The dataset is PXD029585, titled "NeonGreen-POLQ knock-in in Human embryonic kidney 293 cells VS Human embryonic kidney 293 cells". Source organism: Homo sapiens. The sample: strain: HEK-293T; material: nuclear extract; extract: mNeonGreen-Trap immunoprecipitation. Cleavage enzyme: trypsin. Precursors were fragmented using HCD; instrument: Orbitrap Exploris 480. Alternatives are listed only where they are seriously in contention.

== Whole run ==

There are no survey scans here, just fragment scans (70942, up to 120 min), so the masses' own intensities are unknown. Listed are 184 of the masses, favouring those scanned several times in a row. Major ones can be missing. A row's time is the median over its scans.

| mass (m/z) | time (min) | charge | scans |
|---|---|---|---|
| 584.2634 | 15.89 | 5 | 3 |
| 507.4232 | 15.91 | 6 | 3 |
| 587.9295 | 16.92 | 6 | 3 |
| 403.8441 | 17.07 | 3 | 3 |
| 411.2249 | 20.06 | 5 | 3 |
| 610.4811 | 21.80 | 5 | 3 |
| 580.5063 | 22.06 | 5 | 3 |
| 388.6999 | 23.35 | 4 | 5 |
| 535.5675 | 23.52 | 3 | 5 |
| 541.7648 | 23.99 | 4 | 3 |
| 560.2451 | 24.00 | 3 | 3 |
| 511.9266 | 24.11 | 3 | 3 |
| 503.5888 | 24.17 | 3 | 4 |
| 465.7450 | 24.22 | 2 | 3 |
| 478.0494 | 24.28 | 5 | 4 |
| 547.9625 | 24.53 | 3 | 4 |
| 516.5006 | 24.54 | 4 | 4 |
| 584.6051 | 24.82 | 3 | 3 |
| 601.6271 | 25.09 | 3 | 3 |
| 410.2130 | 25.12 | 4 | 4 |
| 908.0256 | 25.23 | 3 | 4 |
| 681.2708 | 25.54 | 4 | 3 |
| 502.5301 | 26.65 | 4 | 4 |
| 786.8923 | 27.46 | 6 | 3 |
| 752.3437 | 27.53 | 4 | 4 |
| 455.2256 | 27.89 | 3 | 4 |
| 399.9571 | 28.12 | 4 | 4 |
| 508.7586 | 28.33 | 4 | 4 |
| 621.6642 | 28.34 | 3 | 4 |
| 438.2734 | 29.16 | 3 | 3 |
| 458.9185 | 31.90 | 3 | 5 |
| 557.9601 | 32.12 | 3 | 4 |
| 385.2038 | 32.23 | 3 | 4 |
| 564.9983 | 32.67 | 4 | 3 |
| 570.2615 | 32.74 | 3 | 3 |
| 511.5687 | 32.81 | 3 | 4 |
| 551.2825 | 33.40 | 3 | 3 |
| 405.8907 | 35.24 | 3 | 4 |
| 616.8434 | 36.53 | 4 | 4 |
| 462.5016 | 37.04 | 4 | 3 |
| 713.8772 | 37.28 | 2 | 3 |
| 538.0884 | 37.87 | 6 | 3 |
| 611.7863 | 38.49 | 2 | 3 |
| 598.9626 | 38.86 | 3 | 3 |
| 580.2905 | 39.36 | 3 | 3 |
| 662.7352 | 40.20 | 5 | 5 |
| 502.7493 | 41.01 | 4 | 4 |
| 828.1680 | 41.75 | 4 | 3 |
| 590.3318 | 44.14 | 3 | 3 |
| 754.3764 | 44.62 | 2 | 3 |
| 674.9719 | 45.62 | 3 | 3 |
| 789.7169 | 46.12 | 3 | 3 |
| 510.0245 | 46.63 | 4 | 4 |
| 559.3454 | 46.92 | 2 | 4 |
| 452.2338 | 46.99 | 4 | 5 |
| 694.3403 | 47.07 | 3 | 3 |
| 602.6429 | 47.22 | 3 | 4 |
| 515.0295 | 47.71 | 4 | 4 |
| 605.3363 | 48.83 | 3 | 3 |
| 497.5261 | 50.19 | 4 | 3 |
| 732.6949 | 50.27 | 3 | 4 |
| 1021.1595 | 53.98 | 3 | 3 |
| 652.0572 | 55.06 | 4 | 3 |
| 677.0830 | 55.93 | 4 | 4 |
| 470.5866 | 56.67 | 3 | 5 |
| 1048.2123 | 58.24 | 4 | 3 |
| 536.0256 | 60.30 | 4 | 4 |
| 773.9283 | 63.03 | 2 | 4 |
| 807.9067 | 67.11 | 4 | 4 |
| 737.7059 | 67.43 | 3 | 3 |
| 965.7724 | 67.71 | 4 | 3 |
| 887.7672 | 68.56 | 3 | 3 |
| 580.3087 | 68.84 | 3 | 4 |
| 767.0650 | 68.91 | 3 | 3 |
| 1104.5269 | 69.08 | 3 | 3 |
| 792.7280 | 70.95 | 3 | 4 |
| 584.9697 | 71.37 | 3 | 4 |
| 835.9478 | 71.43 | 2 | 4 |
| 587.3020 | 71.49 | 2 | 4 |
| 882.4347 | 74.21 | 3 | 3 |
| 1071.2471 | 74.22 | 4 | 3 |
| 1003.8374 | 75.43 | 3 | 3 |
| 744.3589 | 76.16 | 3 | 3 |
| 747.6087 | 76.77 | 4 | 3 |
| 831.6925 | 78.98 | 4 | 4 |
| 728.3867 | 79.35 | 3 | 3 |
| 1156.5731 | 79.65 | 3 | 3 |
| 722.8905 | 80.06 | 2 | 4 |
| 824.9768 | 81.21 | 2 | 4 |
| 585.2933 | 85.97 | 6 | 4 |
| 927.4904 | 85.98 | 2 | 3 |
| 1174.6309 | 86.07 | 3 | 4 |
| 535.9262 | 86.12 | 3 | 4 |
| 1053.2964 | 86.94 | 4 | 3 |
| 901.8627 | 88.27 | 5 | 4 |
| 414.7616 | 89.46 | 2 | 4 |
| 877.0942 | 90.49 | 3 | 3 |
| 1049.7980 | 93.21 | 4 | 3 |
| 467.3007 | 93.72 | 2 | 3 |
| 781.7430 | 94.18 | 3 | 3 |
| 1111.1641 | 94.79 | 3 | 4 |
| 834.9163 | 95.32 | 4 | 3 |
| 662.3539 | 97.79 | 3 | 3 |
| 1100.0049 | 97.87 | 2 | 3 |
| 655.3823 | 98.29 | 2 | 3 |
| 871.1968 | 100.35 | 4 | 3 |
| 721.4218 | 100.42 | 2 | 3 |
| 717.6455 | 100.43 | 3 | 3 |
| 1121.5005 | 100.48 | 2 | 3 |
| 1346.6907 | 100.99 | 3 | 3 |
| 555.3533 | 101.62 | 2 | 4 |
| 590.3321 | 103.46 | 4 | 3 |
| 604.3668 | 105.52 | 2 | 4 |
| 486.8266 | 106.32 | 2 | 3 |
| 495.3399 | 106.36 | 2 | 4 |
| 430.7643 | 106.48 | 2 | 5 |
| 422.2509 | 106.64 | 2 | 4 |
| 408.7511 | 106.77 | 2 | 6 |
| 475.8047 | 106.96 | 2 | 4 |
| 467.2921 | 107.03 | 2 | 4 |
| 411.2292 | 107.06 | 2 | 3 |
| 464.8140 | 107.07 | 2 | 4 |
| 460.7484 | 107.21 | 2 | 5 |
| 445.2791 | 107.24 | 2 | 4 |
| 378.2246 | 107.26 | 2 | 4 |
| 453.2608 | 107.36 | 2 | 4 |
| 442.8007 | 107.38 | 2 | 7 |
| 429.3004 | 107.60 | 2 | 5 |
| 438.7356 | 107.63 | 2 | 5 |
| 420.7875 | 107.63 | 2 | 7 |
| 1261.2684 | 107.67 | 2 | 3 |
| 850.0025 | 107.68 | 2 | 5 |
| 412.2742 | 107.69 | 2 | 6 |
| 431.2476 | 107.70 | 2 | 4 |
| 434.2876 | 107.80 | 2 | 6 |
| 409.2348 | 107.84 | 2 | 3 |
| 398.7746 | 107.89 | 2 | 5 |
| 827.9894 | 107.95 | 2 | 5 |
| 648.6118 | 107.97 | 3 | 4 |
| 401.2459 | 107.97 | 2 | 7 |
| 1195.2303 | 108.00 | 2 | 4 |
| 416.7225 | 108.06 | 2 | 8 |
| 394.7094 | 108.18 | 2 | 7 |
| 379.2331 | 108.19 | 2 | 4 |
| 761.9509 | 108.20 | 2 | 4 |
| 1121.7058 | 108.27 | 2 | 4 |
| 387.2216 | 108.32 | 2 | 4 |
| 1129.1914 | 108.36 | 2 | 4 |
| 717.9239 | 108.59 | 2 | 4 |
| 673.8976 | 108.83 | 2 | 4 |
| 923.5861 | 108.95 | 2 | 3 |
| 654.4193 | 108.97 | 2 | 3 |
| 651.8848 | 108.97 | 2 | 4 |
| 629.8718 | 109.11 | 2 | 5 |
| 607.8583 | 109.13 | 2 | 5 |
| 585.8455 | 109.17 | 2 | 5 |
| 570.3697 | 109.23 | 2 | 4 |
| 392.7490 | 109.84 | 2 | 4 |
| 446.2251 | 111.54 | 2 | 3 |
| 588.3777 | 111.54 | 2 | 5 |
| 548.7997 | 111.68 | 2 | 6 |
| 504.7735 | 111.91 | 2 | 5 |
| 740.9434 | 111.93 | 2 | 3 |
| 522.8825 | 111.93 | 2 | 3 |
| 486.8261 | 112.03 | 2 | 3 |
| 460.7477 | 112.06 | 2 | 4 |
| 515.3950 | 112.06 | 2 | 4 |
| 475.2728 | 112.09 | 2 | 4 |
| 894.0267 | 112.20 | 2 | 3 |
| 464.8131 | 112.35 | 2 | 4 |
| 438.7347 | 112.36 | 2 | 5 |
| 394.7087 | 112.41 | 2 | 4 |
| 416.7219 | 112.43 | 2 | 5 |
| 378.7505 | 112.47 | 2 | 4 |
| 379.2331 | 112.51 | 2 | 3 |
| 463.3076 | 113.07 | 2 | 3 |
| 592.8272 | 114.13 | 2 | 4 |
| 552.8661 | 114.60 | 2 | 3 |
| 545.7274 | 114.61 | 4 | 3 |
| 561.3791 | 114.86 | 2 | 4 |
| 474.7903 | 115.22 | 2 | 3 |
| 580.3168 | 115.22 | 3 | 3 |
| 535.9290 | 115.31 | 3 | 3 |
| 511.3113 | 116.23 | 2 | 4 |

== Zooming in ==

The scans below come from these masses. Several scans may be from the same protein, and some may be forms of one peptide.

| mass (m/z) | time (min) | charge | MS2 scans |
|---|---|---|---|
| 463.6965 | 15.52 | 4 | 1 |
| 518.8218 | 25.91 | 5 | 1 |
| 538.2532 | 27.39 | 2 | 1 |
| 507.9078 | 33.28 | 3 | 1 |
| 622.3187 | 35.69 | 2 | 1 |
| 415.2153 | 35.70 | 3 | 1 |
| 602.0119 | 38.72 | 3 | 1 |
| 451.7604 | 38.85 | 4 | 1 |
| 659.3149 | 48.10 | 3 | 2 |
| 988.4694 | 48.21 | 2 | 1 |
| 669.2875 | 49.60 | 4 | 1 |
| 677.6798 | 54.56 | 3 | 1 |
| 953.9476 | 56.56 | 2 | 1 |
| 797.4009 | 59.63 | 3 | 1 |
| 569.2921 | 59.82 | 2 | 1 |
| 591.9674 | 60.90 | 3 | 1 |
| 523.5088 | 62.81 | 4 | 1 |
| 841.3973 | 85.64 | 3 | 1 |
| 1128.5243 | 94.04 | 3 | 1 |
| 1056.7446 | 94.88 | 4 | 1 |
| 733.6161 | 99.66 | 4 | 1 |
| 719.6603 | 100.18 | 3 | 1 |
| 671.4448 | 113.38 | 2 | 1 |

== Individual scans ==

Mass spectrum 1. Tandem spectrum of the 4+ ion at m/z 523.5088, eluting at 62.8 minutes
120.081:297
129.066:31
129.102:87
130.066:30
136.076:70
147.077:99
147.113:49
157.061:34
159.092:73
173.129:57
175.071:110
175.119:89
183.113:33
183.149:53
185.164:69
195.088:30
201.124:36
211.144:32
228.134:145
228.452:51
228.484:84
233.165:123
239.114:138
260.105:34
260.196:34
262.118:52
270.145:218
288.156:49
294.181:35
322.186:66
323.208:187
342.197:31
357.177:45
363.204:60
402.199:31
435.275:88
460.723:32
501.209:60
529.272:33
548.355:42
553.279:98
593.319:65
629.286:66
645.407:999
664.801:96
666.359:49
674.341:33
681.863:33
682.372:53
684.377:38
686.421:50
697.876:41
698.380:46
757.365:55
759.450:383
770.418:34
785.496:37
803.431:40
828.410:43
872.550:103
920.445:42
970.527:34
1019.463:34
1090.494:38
Marked peaks:
y1 147.113
y2 294.181
y4 553.279
y5 666.359
y12(2+) 681.863
b2 239.114
b4 501.209
b11(2+) 629.286
b12(2+) 664.801
y1-H2O 129.102
Imm-F 120.081
Putative peptide: THFDPMGVRTDAPLMQFK, firm
Another precursor seems to contribute: SSLNPILFR [z=2] - b2 175.071, y1 175.119, b3 288.156, y2 322.186, b4 402.199, y4 548.355, y5 645.407, y6 759.450

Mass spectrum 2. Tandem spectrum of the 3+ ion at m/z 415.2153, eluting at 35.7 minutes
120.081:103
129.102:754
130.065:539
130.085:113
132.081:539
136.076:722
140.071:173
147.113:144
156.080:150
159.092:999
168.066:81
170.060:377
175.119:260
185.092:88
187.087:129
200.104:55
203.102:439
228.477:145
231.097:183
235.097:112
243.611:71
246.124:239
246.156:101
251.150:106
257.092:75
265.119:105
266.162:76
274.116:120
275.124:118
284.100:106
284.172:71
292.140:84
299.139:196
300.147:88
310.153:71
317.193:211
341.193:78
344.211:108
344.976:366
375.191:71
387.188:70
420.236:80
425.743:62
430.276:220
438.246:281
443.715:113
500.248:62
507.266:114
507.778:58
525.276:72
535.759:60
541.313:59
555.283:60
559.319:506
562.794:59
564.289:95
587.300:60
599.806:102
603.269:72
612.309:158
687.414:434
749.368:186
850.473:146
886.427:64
Marked peaks:
y1 175.119
y2 246.156
y3 317.193
y4 430.276
y5 559.319
y6 687.414
y6(2+) 344.211
y7 850.473
y7(2+) 425.743
b2 231.097
y5-H2O 541.313
y9-H2O(2+) 562.794
a2 203.102
Imm-Y 136.076
Putative peptide: TEYYKELAAR, firm
Another precursor seems to contribute: WSWAGALHHSSPGHK [z=4] - y1 147.113, b2 274.116, y2 284.172, y3 341.193, y4 438.246, y5 525.276, y6 612.309, y7 749.368, y8 886.427

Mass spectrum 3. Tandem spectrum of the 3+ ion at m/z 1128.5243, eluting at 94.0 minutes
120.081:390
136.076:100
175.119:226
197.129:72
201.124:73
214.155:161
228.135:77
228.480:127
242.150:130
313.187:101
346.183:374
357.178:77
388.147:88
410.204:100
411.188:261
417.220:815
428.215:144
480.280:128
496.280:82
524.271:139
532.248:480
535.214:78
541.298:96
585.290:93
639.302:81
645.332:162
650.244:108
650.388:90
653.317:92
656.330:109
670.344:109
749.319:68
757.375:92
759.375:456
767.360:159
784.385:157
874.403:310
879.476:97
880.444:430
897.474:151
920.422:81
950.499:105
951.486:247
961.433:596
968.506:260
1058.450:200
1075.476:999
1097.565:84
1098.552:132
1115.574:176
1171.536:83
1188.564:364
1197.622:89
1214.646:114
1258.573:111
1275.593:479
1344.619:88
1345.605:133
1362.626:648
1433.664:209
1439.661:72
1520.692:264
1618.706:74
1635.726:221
Marked peaks:
y1 175.119
y3 346.183
y4 417.220
y5 532.248
y6 645.332
y7 759.375
y8 874.403
y9 961.433
y10 1075.476
y11 1188.564
y12 1275.593
y13 1362.626
y14 1433.664
y15 1520.692
y16 1635.726
b2 242.150
b3 313.187
b4 428.215
b5 541.298
b6 670.344
b7 784.385
b8 897.474
b9 968.506
b10 1115.574
b11 1214.646
y10-NH3 1058.450
y11-NH3 1171.536
y12-NH3 1258.573
y13-H2O 1344.619
y13-NH3 1345.605
y16-NH3 1618.706
b4-H2O 410.204
b4-NH3 411.188
b5-NH3 524.271
b6-NH3 653.317
b7-NH3 767.360
b8-NH3 880.444
b9-H2O 950.499
b9-NH3 951.486
b10-H2O 1097.565
b10-NH3 1098.552
b11-NH3 1197.622
a2 214.155
internal-VT 201.124
internal-NL 228.135
internal-LEN 357.178
internal-TDGN 388.147
Imm-F 120.081
Putative peptide: QLADLENLAFVTDGNFDSASSLNSDNLDAGNR, firm

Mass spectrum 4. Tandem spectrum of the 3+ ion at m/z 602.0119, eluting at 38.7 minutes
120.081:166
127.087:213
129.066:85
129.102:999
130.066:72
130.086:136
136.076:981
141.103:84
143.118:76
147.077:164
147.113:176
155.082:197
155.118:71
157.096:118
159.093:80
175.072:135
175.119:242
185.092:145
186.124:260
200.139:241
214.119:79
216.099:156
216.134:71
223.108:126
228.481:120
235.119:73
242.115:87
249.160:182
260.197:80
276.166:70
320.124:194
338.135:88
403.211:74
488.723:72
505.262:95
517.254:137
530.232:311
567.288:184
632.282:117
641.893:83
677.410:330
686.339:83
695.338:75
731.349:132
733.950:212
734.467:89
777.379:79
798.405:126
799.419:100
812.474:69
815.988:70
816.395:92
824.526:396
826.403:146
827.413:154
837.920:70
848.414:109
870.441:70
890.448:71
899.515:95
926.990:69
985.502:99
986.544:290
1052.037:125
Marked peaks:
y1 147.113
y2 260.197
y7 824.526
y12(2+) 641.893
y13(2+) 677.410
y14(2+) 733.950
b2 175.072
b3 338.135
y1-H2O 129.102
y1-NH3 130.086
b3-H2O 320.124
a2 147.077
Imm-Y 136.076
Putative peptide: SSYIAASTAKPPKEILK, good
Another precursor seems to contribute: IERPGEGSPM[Oxidation]VDNPMR [z=3] - y1 175.119, y3 403.211, y4 517.254, y5 632.282, y6 731.349, b8 826.403

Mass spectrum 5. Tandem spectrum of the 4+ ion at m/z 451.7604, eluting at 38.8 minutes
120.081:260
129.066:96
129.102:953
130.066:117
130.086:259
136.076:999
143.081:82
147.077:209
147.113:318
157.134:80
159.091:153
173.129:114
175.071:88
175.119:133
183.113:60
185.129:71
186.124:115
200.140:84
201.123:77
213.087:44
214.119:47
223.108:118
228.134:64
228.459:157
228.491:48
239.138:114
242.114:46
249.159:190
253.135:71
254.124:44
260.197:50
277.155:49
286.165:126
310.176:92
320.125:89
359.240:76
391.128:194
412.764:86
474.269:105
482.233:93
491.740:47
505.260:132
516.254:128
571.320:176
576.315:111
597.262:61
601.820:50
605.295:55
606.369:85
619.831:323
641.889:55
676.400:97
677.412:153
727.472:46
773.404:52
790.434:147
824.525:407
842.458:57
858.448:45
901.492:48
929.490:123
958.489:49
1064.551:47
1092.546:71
Same neutral mass as scan 4, in a different charge state and at about the same time. The peaks in common include that scan's b2, y1, y2, y7, y12(2+) and y13(2+).
Marked peaks:
y1 147.113
y2 260.197
y6 727.472
y7 824.525
y7(2+) 412.764
y11(2+) 606.369
y12(2+) 641.889
y13(2+) 677.412
b2 175.071
y1-H2O 129.102
y1-NH3 130.086
b3-H2O 320.125
a2 147.077
Imm-Y 136.076
Putative peptide: SSYIAASTAKPPKEILK, firm

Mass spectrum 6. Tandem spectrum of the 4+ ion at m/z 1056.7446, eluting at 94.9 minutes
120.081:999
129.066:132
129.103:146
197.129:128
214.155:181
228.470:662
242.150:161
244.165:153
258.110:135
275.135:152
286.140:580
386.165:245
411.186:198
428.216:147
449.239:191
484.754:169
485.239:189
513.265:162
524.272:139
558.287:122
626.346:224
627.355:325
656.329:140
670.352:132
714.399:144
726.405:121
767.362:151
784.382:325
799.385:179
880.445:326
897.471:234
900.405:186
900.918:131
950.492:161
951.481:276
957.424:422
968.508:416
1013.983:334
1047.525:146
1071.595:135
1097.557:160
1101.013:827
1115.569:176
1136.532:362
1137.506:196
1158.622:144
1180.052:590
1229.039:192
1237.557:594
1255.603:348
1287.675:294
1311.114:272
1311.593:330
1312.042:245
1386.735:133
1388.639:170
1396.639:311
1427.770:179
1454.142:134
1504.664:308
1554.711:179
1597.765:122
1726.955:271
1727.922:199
Compared with scan 3, the neutral mass is about 840.40 Da heavier. Shared peaks include that scan's b2, b4, b6, b7, b8, b9 and b10.
Marked peaks:
y2 244.165
b2 242.150
b4 428.216
b6 670.352
b7 784.382
b8 897.471
b9 968.508
b10 1115.569
y1-H2O 129.103
y27-H2O(2+) 1388.639
b4-NH3 411.186
b5-NH3 524.272
b7-NH3 767.362
b8-NH3 880.445
b9-H2O 950.492
b9-NH3 951.481
b10-H2O 1097.557
a2 214.155
Imm-F 120.081
Putative peptide: QLADLENLAFVTDGNFDSASSLNSDNLDAGNRQACPLCPK, tentative

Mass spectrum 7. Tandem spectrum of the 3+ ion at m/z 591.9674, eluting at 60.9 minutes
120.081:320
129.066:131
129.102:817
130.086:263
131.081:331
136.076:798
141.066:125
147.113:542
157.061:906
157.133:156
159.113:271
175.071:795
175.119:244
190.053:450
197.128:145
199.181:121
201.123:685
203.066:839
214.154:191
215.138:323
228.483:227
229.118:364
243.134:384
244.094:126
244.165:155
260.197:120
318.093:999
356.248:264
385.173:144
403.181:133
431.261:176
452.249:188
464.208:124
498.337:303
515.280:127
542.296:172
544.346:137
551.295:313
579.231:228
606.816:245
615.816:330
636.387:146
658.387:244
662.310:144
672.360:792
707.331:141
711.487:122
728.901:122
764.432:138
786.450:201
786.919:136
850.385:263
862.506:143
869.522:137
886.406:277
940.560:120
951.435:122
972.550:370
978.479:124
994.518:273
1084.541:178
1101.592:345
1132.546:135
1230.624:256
Marked peaks:
y1 147.113
y2 260.197
y4 431.261
y5 544.346
y6 658.387
y9 972.550
y10 1101.592
y10(2+) 551.295
y11 1230.624
y11(2+) 615.816
y12(2+) 672.360
y13(2+) 728.901
b2 203.066
b3 318.093
y1-H2O 129.102
y1-NH3 130.086
y10-H2O(2+) 542.296
y11-H2O(2+) 606.816
a2 175.071
Putative peptide: SDDILEEGEKNLGNIK, firm
Another precursor seems to contribute: KGTDIM[Oxidation]YTGTLDCWR [z=3] - y1 175.119, y3 464.208, b5 515.280, y4 579.231, y7 850.385, y8 951.435

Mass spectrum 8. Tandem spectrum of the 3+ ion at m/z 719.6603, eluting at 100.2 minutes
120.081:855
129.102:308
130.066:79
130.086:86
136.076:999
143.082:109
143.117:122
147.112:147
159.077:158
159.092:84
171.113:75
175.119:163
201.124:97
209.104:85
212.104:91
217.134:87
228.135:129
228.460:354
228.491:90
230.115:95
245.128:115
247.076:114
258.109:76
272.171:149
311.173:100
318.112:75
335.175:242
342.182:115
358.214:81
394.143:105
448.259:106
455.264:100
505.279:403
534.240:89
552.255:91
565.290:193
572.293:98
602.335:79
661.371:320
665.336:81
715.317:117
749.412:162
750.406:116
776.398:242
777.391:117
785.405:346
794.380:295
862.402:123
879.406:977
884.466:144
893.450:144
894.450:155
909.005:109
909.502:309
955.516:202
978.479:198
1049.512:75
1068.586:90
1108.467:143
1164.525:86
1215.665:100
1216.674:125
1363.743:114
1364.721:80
Marked peaks:
y1 147.112
y3 335.175
y4 448.259
y5 505.279
y7 661.371
y8 776.398
y9 879.406
y10 978.479
y11 1049.512
y12 1164.525
b2 143.082
b3 230.115
b7 715.317
b8 862.402
b10 1108.467
y1-H2O 129.102
y1-NH3 130.086
b3-H2O 212.104
b4-H2O 311.173
internal-GLG 228.135
internal-MDA 318.112
internal-FMD 394.143
Imm-F 120.081
Putative peptide: AASVQEEFMDAVCDGVGLGMK, firm
Another precursor seems to contribute: AHQNTLEVYPPFLFFLAVGGVYHPR [z=4] - y1 175.119, b2 209.104, y2 272.171, b5 552.255, y4 572.293, b6 665.336, y7 785.405, b7 794.380, b8 893.450, y9 955.516, y11 1215.665

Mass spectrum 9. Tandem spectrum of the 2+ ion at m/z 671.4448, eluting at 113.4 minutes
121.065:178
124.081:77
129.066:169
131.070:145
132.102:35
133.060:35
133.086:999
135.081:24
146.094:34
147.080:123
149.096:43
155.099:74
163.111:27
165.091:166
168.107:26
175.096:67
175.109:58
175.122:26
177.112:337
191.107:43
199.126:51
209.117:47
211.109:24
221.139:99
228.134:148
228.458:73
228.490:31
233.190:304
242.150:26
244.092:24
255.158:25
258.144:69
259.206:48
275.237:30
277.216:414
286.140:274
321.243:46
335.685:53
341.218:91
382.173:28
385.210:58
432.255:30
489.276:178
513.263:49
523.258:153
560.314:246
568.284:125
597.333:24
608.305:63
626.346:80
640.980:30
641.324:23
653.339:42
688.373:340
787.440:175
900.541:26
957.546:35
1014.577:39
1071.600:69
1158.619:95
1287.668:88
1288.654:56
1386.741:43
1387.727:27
Marked peaks: nothing assigned
Putative peptide: no reliable match

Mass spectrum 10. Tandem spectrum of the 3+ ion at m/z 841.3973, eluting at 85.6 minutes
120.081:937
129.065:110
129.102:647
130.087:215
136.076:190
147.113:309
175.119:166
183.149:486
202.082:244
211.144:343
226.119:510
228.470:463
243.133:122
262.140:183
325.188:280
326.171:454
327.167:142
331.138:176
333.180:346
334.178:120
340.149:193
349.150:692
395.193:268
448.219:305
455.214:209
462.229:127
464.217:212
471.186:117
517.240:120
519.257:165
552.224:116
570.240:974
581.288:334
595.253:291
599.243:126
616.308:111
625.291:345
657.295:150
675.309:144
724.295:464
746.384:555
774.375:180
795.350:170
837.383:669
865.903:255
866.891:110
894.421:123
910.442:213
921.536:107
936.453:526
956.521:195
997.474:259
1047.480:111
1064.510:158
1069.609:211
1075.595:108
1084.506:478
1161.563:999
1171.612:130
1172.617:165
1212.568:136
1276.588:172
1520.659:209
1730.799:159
Marked peaks:
y1 147.113
y2 262.140
y3 333.180
y4 464.217
y5 595.253
y6 724.295
y7 837.383
y8 936.453
y9 1064.510
y10 1161.563
y10(2+) 581.288
y11 1276.588
y13 1520.659
y15 1730.799
y15(2+) 865.903
b2 202.082
b3 349.150
b4 448.219
b5 519.257
y1-H2O 129.102
y1-NH3 130.087
y9-NH3 1047.480
b3-H2O 331.138
b7-H2O 675.309
b8-H2O 774.375
internal-PL-CO 183.149
internal-PL 211.144
internal-PQ 226.119
internal-IE 243.133
internal-PQV 325.188
internal-PLD 326.171
internal-SFV 334.178
internal-PLDE 455.214
internal-PLDED 570.240
Imm-F 120.081
Putative peptide: NSFVASSVPLDEDPQVIEMMADK, firm

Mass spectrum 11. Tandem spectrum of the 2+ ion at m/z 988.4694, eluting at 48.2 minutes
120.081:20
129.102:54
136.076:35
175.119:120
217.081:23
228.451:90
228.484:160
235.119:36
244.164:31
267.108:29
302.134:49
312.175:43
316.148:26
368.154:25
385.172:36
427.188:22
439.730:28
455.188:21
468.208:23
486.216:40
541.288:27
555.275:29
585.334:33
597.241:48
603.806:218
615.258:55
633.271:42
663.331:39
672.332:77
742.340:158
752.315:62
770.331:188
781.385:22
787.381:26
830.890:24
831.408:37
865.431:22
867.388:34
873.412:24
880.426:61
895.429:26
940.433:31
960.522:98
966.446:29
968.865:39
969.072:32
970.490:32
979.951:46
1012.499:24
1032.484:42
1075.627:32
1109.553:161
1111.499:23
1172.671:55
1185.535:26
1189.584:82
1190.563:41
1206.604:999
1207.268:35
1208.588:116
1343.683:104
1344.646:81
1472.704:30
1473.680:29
Marked peaks:
y1 175.119
y2 312.175
y6 865.431
y7 1012.499
y8 1109.553
y8(2+) 555.275
y9 1206.604
y9(2+) 603.806
y10 1343.683
y10(2+) 672.332
y11 1472.704
y12(2+) 787.381
y13(2+) 830.890
y14(2+) 880.426
b2 217.081
b3 316.148
b6 633.271
b7 770.331
b8 867.388
b10 1111.499
y9-NH3 1189.584
b4-H2O 385.172
b5-H2O 486.216
b6-H2O 615.258
b7-H2O 752.315
a7 742.340
prec-NH3(2+) 979.951
internal-HP 235.119
internal-EH 267.108
internal-DVS 302.134
internal-TEH 368.154
internal-STEH 455.188
Imm-F 120.081
Imm-Y 136.076
Putative peptide: TDVSTEHPPFYYNIHR, firm

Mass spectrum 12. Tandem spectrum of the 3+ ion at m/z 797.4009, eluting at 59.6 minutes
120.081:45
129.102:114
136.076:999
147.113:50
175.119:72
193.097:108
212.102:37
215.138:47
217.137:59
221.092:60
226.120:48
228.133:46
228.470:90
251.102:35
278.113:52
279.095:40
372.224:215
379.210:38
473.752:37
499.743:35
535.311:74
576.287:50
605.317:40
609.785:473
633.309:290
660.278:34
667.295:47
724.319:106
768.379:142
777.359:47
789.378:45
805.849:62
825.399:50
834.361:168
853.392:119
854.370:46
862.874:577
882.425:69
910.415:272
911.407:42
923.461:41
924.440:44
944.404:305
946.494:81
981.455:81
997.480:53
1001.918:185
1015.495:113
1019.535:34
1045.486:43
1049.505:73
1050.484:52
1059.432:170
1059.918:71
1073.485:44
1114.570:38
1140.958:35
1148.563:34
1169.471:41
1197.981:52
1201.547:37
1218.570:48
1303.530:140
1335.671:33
Marked peaks:
y1 147.113
y3 372.224
y8 946.494
y8(2+) 473.752
y9 1049.505
y10 1148.563
b9 1015.495
b10 1114.570
y1-H2O 129.102
b9-H2O 997.480
b9-NH3(2+) 499.743
a2 215.138
Imm-Y 136.076
Putative peptide: EILKEADTDVQVCPNYSIPQK, good

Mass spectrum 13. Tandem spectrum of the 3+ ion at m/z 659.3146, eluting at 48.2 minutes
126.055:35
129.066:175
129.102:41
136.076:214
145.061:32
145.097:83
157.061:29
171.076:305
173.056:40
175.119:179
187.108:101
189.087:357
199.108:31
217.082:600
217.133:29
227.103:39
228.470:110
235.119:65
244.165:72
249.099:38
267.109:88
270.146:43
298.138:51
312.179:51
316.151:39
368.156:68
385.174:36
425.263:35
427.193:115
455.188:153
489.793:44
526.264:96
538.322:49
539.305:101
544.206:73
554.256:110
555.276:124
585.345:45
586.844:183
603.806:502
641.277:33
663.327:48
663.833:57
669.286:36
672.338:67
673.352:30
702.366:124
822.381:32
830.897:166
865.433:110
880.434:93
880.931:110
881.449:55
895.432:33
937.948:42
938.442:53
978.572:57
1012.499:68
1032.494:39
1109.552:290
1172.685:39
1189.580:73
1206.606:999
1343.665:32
Same neutral mass as scan 11, at another charge and at about the same time. The peaks in common include that scan's y8, y8(2+), y9, y9(2+), y10, y10(2+), y13(2+) and y14(2+).
Marked peaks:
y1 175.119
y2 312.179
y3 425.263
y4 539.305
y5 702.366
y6 865.433
y7 1012.499
y8 1109.552
y8(2+) 555.276
y9 1206.606
y9(2+) 603.806
y10 1343.665
y10(2+) 672.338
y13(2+) 830.897
y14(2+) 880.434
y15(2+) 937.948
b2 217.082
b3 316.151
y9-NH3 1189.580
y13-NH3(2+) 822.381
b3-H2O 298.138
b4-H2O 385.174
a2 189.087
internal-VS 187.108
internal-HP 235.119
internal-EH-H2O 249.099
internal-EH 267.109
internal-TEH 368.156
internal-STEH 455.188
Imm-Y 136.076
y14(2+) isotope 880.931
y15(2+) isotope 938.442
Putative peptide: TDVSTEHPPFYYNIHR, firm

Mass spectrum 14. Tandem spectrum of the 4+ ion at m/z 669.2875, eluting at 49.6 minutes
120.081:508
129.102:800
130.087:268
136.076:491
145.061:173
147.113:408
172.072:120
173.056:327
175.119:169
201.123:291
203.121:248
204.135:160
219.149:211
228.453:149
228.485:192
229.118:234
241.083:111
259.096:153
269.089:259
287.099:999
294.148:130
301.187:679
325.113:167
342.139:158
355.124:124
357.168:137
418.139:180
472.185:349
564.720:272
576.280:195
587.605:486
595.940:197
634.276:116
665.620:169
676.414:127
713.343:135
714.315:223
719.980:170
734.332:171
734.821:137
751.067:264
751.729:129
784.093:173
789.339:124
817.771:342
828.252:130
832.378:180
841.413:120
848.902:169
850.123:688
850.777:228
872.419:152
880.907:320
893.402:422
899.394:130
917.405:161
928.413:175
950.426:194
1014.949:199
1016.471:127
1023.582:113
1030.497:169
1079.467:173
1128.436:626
Marked peaks:
y1 147.113
y2 204.135
y3 301.187
y11 1128.436
y11(2+) 564.720
y16(2+) 893.402
y16(3+) 595.940
y17(2+) 950.426
y18(2+) 1014.949
b2 173.056
b3 287.099
b4 418.139
y1-H2O 129.102
y1-NH3 130.087
b3-H2O 269.089
a2 145.061
Imm-Y 136.076
Putative peptide: DGNMVEENPYRQLPCNCHGS[Dehydrated]M[Oxidation]PGK, speculative

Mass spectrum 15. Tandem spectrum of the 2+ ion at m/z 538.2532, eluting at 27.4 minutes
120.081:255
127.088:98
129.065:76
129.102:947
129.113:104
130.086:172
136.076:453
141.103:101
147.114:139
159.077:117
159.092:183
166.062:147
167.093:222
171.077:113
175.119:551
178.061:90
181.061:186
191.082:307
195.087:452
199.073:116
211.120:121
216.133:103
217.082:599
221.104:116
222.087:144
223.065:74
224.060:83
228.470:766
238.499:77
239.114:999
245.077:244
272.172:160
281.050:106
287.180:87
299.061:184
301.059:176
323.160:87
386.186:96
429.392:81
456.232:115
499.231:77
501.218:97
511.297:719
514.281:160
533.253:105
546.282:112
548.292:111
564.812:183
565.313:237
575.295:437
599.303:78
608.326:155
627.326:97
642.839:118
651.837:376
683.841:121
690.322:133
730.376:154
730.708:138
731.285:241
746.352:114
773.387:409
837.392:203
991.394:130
Marked peaks:
y1 175.119
y5 575.295
y6 690.322
y7 837.392
b2 239.114
b3 386.186
b4 501.218
y5-CH4SO 511.297
b2-H2O 221.104
a2 211.120
Imm-F 120.081
Imm-R 129.113
Putative peptide: THFDPM[Oxidation]GVR, firm

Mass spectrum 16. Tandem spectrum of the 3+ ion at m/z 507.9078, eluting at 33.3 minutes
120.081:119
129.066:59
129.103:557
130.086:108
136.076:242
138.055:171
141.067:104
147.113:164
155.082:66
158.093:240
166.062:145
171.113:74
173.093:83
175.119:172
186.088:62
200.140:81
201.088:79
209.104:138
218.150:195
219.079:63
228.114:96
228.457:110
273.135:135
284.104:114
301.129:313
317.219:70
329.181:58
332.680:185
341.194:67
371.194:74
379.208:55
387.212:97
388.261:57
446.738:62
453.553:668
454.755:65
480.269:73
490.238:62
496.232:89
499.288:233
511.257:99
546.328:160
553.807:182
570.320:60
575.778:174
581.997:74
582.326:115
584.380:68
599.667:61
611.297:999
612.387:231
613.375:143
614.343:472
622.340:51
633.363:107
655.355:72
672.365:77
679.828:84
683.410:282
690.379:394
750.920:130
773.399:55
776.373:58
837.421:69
Marked peaks:
y1 175.119
y3 379.208
y5(2+) 332.680
y7(2+) 446.738
y8(2+) 511.257
y9(2+) 575.778
y10(2+) 611.297
y11(2+) 679.828
y11(3+) 453.553
b2 301.129
y1-NH3 158.093
y6-NH3 776.373
a2 273.135
internal-ERFG 490.238
Imm-F 120.081
Imm-Y 136.076
Putative peptide: YHAEEVEERFGR, firm
Another precursor seems to contribute: KAEIGIAM[Oxidation]GSGTAVAK [z=3] - y1 147.113, b2 200.140, y2 218.150, y3 317.219, b3 329.181, b5 499.288, y6 546.328, b7 683.410, y8 690.379

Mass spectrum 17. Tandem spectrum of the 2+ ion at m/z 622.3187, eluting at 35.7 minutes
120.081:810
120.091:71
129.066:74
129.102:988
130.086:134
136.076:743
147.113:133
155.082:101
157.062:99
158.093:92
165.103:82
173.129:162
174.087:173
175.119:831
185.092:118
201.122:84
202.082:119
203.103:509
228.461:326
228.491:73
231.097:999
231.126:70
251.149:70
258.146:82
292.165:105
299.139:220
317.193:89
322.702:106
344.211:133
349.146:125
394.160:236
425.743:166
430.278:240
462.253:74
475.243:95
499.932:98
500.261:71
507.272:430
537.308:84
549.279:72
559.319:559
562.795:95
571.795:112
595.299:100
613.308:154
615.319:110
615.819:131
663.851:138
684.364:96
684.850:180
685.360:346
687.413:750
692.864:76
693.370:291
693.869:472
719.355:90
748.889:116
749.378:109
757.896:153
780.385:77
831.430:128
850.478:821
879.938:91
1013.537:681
Same neutral mass as scan 2, in a different charge state and at about the same time. The peaks in common include scan 2's y1, y3, y4, y5, y6, y6(2+), y7 and y7(2+).
Marked peaks:
y1 175.119
y3 317.193
y4 430.278
y5 559.319
y6 687.413
y6(2+) 344.211
y7 850.478
y7(2+) 425.743
y8 1013.537
y8(2+) 507.272
y9(2+) 571.795
b2 231.097
b3 394.160
y1-NH3 158.093
y9-H2O(2+) 562.795
a2 203.103
prec-H2O(2+) 613.308
internal-KE 258.146
internal-YK 292.165
Imm-Y 136.076
Putative peptide: TEYYKELAAR, firm

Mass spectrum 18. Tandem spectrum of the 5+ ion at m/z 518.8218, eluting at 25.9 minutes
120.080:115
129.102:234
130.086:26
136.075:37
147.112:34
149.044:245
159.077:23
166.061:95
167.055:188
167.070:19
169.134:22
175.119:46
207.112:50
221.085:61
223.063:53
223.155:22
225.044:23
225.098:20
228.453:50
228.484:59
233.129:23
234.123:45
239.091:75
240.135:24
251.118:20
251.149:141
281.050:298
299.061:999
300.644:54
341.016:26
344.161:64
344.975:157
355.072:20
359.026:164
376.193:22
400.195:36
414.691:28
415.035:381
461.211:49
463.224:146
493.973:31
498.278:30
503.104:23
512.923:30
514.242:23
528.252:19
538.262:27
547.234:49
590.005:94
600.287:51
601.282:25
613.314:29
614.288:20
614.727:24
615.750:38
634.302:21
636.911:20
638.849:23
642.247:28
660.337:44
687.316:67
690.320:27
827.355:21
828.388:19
Marked peaks: nothing assigned
Putative peptide: no peptide assigned

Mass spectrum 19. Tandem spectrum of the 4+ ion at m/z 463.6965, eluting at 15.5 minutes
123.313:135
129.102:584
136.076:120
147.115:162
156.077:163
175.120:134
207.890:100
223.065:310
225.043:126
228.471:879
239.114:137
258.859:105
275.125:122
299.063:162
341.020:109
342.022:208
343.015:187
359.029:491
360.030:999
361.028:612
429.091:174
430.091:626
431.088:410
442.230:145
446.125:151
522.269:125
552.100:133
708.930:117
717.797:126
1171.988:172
Marked peaks: nothing assigned
Putative peptide: no peptide assigned

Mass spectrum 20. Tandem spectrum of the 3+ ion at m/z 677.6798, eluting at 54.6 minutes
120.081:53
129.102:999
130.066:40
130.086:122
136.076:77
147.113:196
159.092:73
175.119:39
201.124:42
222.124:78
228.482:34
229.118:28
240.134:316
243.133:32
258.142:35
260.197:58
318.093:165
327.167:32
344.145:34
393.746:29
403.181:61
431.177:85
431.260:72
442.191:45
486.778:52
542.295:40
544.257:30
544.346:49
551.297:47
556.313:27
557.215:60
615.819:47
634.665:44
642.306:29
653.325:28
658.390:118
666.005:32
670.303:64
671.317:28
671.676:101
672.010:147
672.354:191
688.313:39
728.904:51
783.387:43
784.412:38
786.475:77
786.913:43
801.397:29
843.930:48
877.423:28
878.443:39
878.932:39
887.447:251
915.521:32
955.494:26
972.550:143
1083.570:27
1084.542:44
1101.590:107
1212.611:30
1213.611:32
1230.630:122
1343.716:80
Against scan 7, the neutral mass is about 257.14 Da heavier. Shared peaks include scan 7's y6, y9, y10, y10(2+), y11, y11(2+), y12(2+) and y13(2+).
Marked peaks:
y1 147.113
y2 260.197
y4 431.260
y5 544.346
y6 658.390
y7 786.475
y7(2+) 393.746
y8 915.521
y9 972.550
y9(2+) 486.778
y10 1101.590
y10(2+) 551.297
y11 1230.630
y11(2+) 615.819
y12 1343.716
y12(2+) 672.354
y13(2+) 728.904
y15(2+) 843.930
y16(2+) 887.447
y17(3+) 634.665
b2 258.142
b6 688.313
b7 801.397
y1-H2O 129.102
y1-NH3 130.086
y10-H2O 1083.570
y10-H2O(2+) 542.295
y11-H2O 1212.611
y11-NH3 1213.611
y16-H2O(2+) 878.443
y16-NH3(2+) 878.932
b2-H2O 240.134
b3-H2O 327.167
b4-H2O 442.191
b5-H2O 557.215
b6-H2O 670.303
b7-H2O 783.387
b16-H2O(2+) 877.423
prec-H2O(3+) 671.676
prec-NH3(3+) 672.010
internal-DI-CO 201.124
internal-DI 229.118
internal-LE 243.133
internal-SDD 318.093
internal-DDI 344.145
internal-SDDI 431.177
Putative peptide: EKSDDILEEGEKNLGNIK, firm

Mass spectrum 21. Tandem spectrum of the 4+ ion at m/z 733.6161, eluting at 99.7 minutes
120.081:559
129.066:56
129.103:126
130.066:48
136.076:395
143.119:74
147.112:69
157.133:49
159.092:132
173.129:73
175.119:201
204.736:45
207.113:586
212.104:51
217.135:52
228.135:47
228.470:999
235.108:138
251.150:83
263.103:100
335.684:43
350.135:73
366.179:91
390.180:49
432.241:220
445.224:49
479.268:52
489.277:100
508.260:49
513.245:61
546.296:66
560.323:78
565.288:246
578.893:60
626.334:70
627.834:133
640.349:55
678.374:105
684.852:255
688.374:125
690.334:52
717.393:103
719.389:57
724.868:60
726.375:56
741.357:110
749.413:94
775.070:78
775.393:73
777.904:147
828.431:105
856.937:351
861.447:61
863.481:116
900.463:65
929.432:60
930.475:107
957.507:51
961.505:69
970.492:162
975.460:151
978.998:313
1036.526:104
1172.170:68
Marked peaks:
y1 175.119
y7 863.481
y7(2+) 432.241
y9(2+) 546.296
y10(2+) 627.834
y11(2+) 684.852
y13(2+) 777.904
y14(2+) 828.431
y15(2+) 856.937
y16(2+) 930.475
y17(2+) 978.998
y18(2+) 1036.526
y22(3+) 861.447
b2 235.108
b3 350.135
b8 975.460
y17-NH3(2+) 970.492
a2 207.113
internal-NI 228.135
internal-IH 251.150
internal-FD 263.103
internal-HLD 366.179
internal-DFIH 513.245
Imm-F 120.081
Imm-Y 136.076
Putative peptide: SFDFIHLDPFGTSVNYLDSAFRNIR, firm

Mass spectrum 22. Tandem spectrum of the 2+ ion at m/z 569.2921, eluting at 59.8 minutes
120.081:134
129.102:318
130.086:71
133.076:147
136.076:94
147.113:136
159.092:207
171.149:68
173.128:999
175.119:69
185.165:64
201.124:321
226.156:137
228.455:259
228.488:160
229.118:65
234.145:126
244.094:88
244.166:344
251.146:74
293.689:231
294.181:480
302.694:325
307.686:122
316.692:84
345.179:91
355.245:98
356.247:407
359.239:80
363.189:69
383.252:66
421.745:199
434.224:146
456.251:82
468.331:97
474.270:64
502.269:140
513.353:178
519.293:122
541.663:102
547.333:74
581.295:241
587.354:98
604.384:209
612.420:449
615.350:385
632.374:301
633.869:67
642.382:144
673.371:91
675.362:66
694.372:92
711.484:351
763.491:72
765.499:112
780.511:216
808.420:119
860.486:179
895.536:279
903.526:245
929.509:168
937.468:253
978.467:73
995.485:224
Marked peaks:
y1 147.113
y2 234.145
y3 363.189
y4 434.224
y5 581.295
y6 694.372
y7 808.420
y8 937.468
b2 201.124
y1-H2O 129.102
y1-NH3 130.086
y3-H2O 345.179
a2 173.128
Imm-F 120.081
Putative peptide: SLENIFAESK, firm

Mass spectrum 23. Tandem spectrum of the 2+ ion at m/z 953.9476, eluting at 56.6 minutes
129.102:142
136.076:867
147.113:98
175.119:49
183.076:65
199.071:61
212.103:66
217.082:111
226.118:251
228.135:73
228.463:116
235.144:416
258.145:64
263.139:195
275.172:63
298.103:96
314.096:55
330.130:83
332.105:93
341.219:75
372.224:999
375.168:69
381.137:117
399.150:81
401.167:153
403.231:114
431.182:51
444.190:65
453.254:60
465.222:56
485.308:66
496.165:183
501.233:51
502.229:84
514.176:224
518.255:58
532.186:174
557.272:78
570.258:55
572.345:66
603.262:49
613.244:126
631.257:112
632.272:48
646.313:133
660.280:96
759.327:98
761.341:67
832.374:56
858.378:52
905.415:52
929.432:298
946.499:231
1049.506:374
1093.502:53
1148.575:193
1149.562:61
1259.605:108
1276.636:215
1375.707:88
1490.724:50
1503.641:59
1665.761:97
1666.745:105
Relative to scan 12, the neutral mass is about 483.30 Da lighter. The peaks in common include scan 12's y1, y3, y8, y9 and y10. Shifted by that mass: that scan's b9 to 532.186 (b5 here), b10 to 631.257 (b6 here).
Marked peaks:
y1 147.113
y2 275.172
y3 372.224
y4 485.308
y5 572.345
y8 946.499
y9 1049.506
y10 1148.575
y11 1276.636
y12 1375.707
y13 1490.724
b5 532.186
b6 631.257
b8 858.378
y1-H2O 129.102
y2-NH3 258.145
y11-NH3 1259.605
b2-H2O 183.076
b3-H2O 298.103
b4-H2O 399.150
b5-H2O 514.176
b6-H2O 613.244
a6 603.262
internal-DT-H2O 199.071
internal-PN 212.103
internal-DT 217.082
internal-PQ 226.118
internal-VQ 228.135
internal-PNY 375.168
Imm-Y 136.076
Putative peptide: EADTDVQVCPNYSIPQK, firm
Another precursor seems to contribute: VYYDGTVEQHPFGEAAYPADGADAGQK [z=3] - b2 263.139, y4 403.231, y5 518.255, y7 646.313, y8 761.341, y9 832.374, y10 929.432

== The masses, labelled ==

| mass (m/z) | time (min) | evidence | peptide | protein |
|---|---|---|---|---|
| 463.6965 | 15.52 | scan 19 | no label | - |
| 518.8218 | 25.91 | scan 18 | no label | - |
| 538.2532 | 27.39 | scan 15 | THFDPM[Oxidation]GVR | TRMT1L |
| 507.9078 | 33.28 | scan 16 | YHAEEVEERFGR | ZCCHC8 |
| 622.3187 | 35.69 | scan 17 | TEYYKELAAR | TRMT1L |
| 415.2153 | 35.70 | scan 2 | TEYYKELAAR | TRMT1L |
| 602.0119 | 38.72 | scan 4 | SSYIAASTAKPPKEILK | TRMT1L |
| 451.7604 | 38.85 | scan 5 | SSYIAASTAKPPKEILK | TRMT1L |
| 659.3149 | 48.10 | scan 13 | TDVSTEHPPFYYNIHR | TRMT1L |
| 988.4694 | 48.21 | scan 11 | TDVSTEHPPFYYNIHR | TRMT1L |
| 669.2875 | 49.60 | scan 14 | DGNMVEENPYRQLPCNCHGS[Dehydrated]M[Oxidation]PGK (only a guess) | TRMT1L, if the peptide is right |
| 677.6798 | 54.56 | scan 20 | EKSDDILEEGEKNLGNIK | TRMT1L |
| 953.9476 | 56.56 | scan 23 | EADTDVQVCPNYSIPQK | TRMT1L |
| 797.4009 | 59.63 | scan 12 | EILKEADTDVQVCPNYSIPQK | TRMT1L |
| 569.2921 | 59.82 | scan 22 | SLENIFAESK | KIF14 |
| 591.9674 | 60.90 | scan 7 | SDDILEEGEKNLGNIK | TRMT1L |
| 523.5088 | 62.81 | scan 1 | THFDPMGVRTDAPLMQFK | TRMT1L |
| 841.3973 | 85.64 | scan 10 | NSFVASSVPLDEDPQVIEMMADK | KIF14 |
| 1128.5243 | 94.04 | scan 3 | QLADLENLAFVTDGNFDSASSLNSDNLDAGNR | TRMT1L |
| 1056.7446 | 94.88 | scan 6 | QLADLENLAFVTDGNFDSASSLNSDNLDAGNRQACPLCPK (uncertain) | TRMT1L, if the peptide is right |
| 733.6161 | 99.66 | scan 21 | SFDFIHLDPFGTSVNYLDSAFRNIR | TRMT1L |
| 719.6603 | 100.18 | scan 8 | AASVQEEFMDAVCDGVGLGMK | KIF14 |
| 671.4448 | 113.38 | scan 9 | no label | - |

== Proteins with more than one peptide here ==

- Scans 1, 2, 3, 4, 5, 7, 11, 12, 13, 15, 17, 20, 21 and 23: 11 peptides of tRNA (guanine(27)-N(2))-dimethyltransferase (TRMT1L, Q7Z2T5). These scans cover residues 87-118, 214-247, 335-352, 366-390, 424-433, 625-640 and 668-685 of its 733 residues. Scans 6 and 14 may belong here too.
- Scans 8, 10 and 22: 3 peptides of Kinesin-like protein KIF14 (KIF14, Q15058). These scans cover residues 172-194, 1406-1426 and 1466-1475 of its 1648 residues.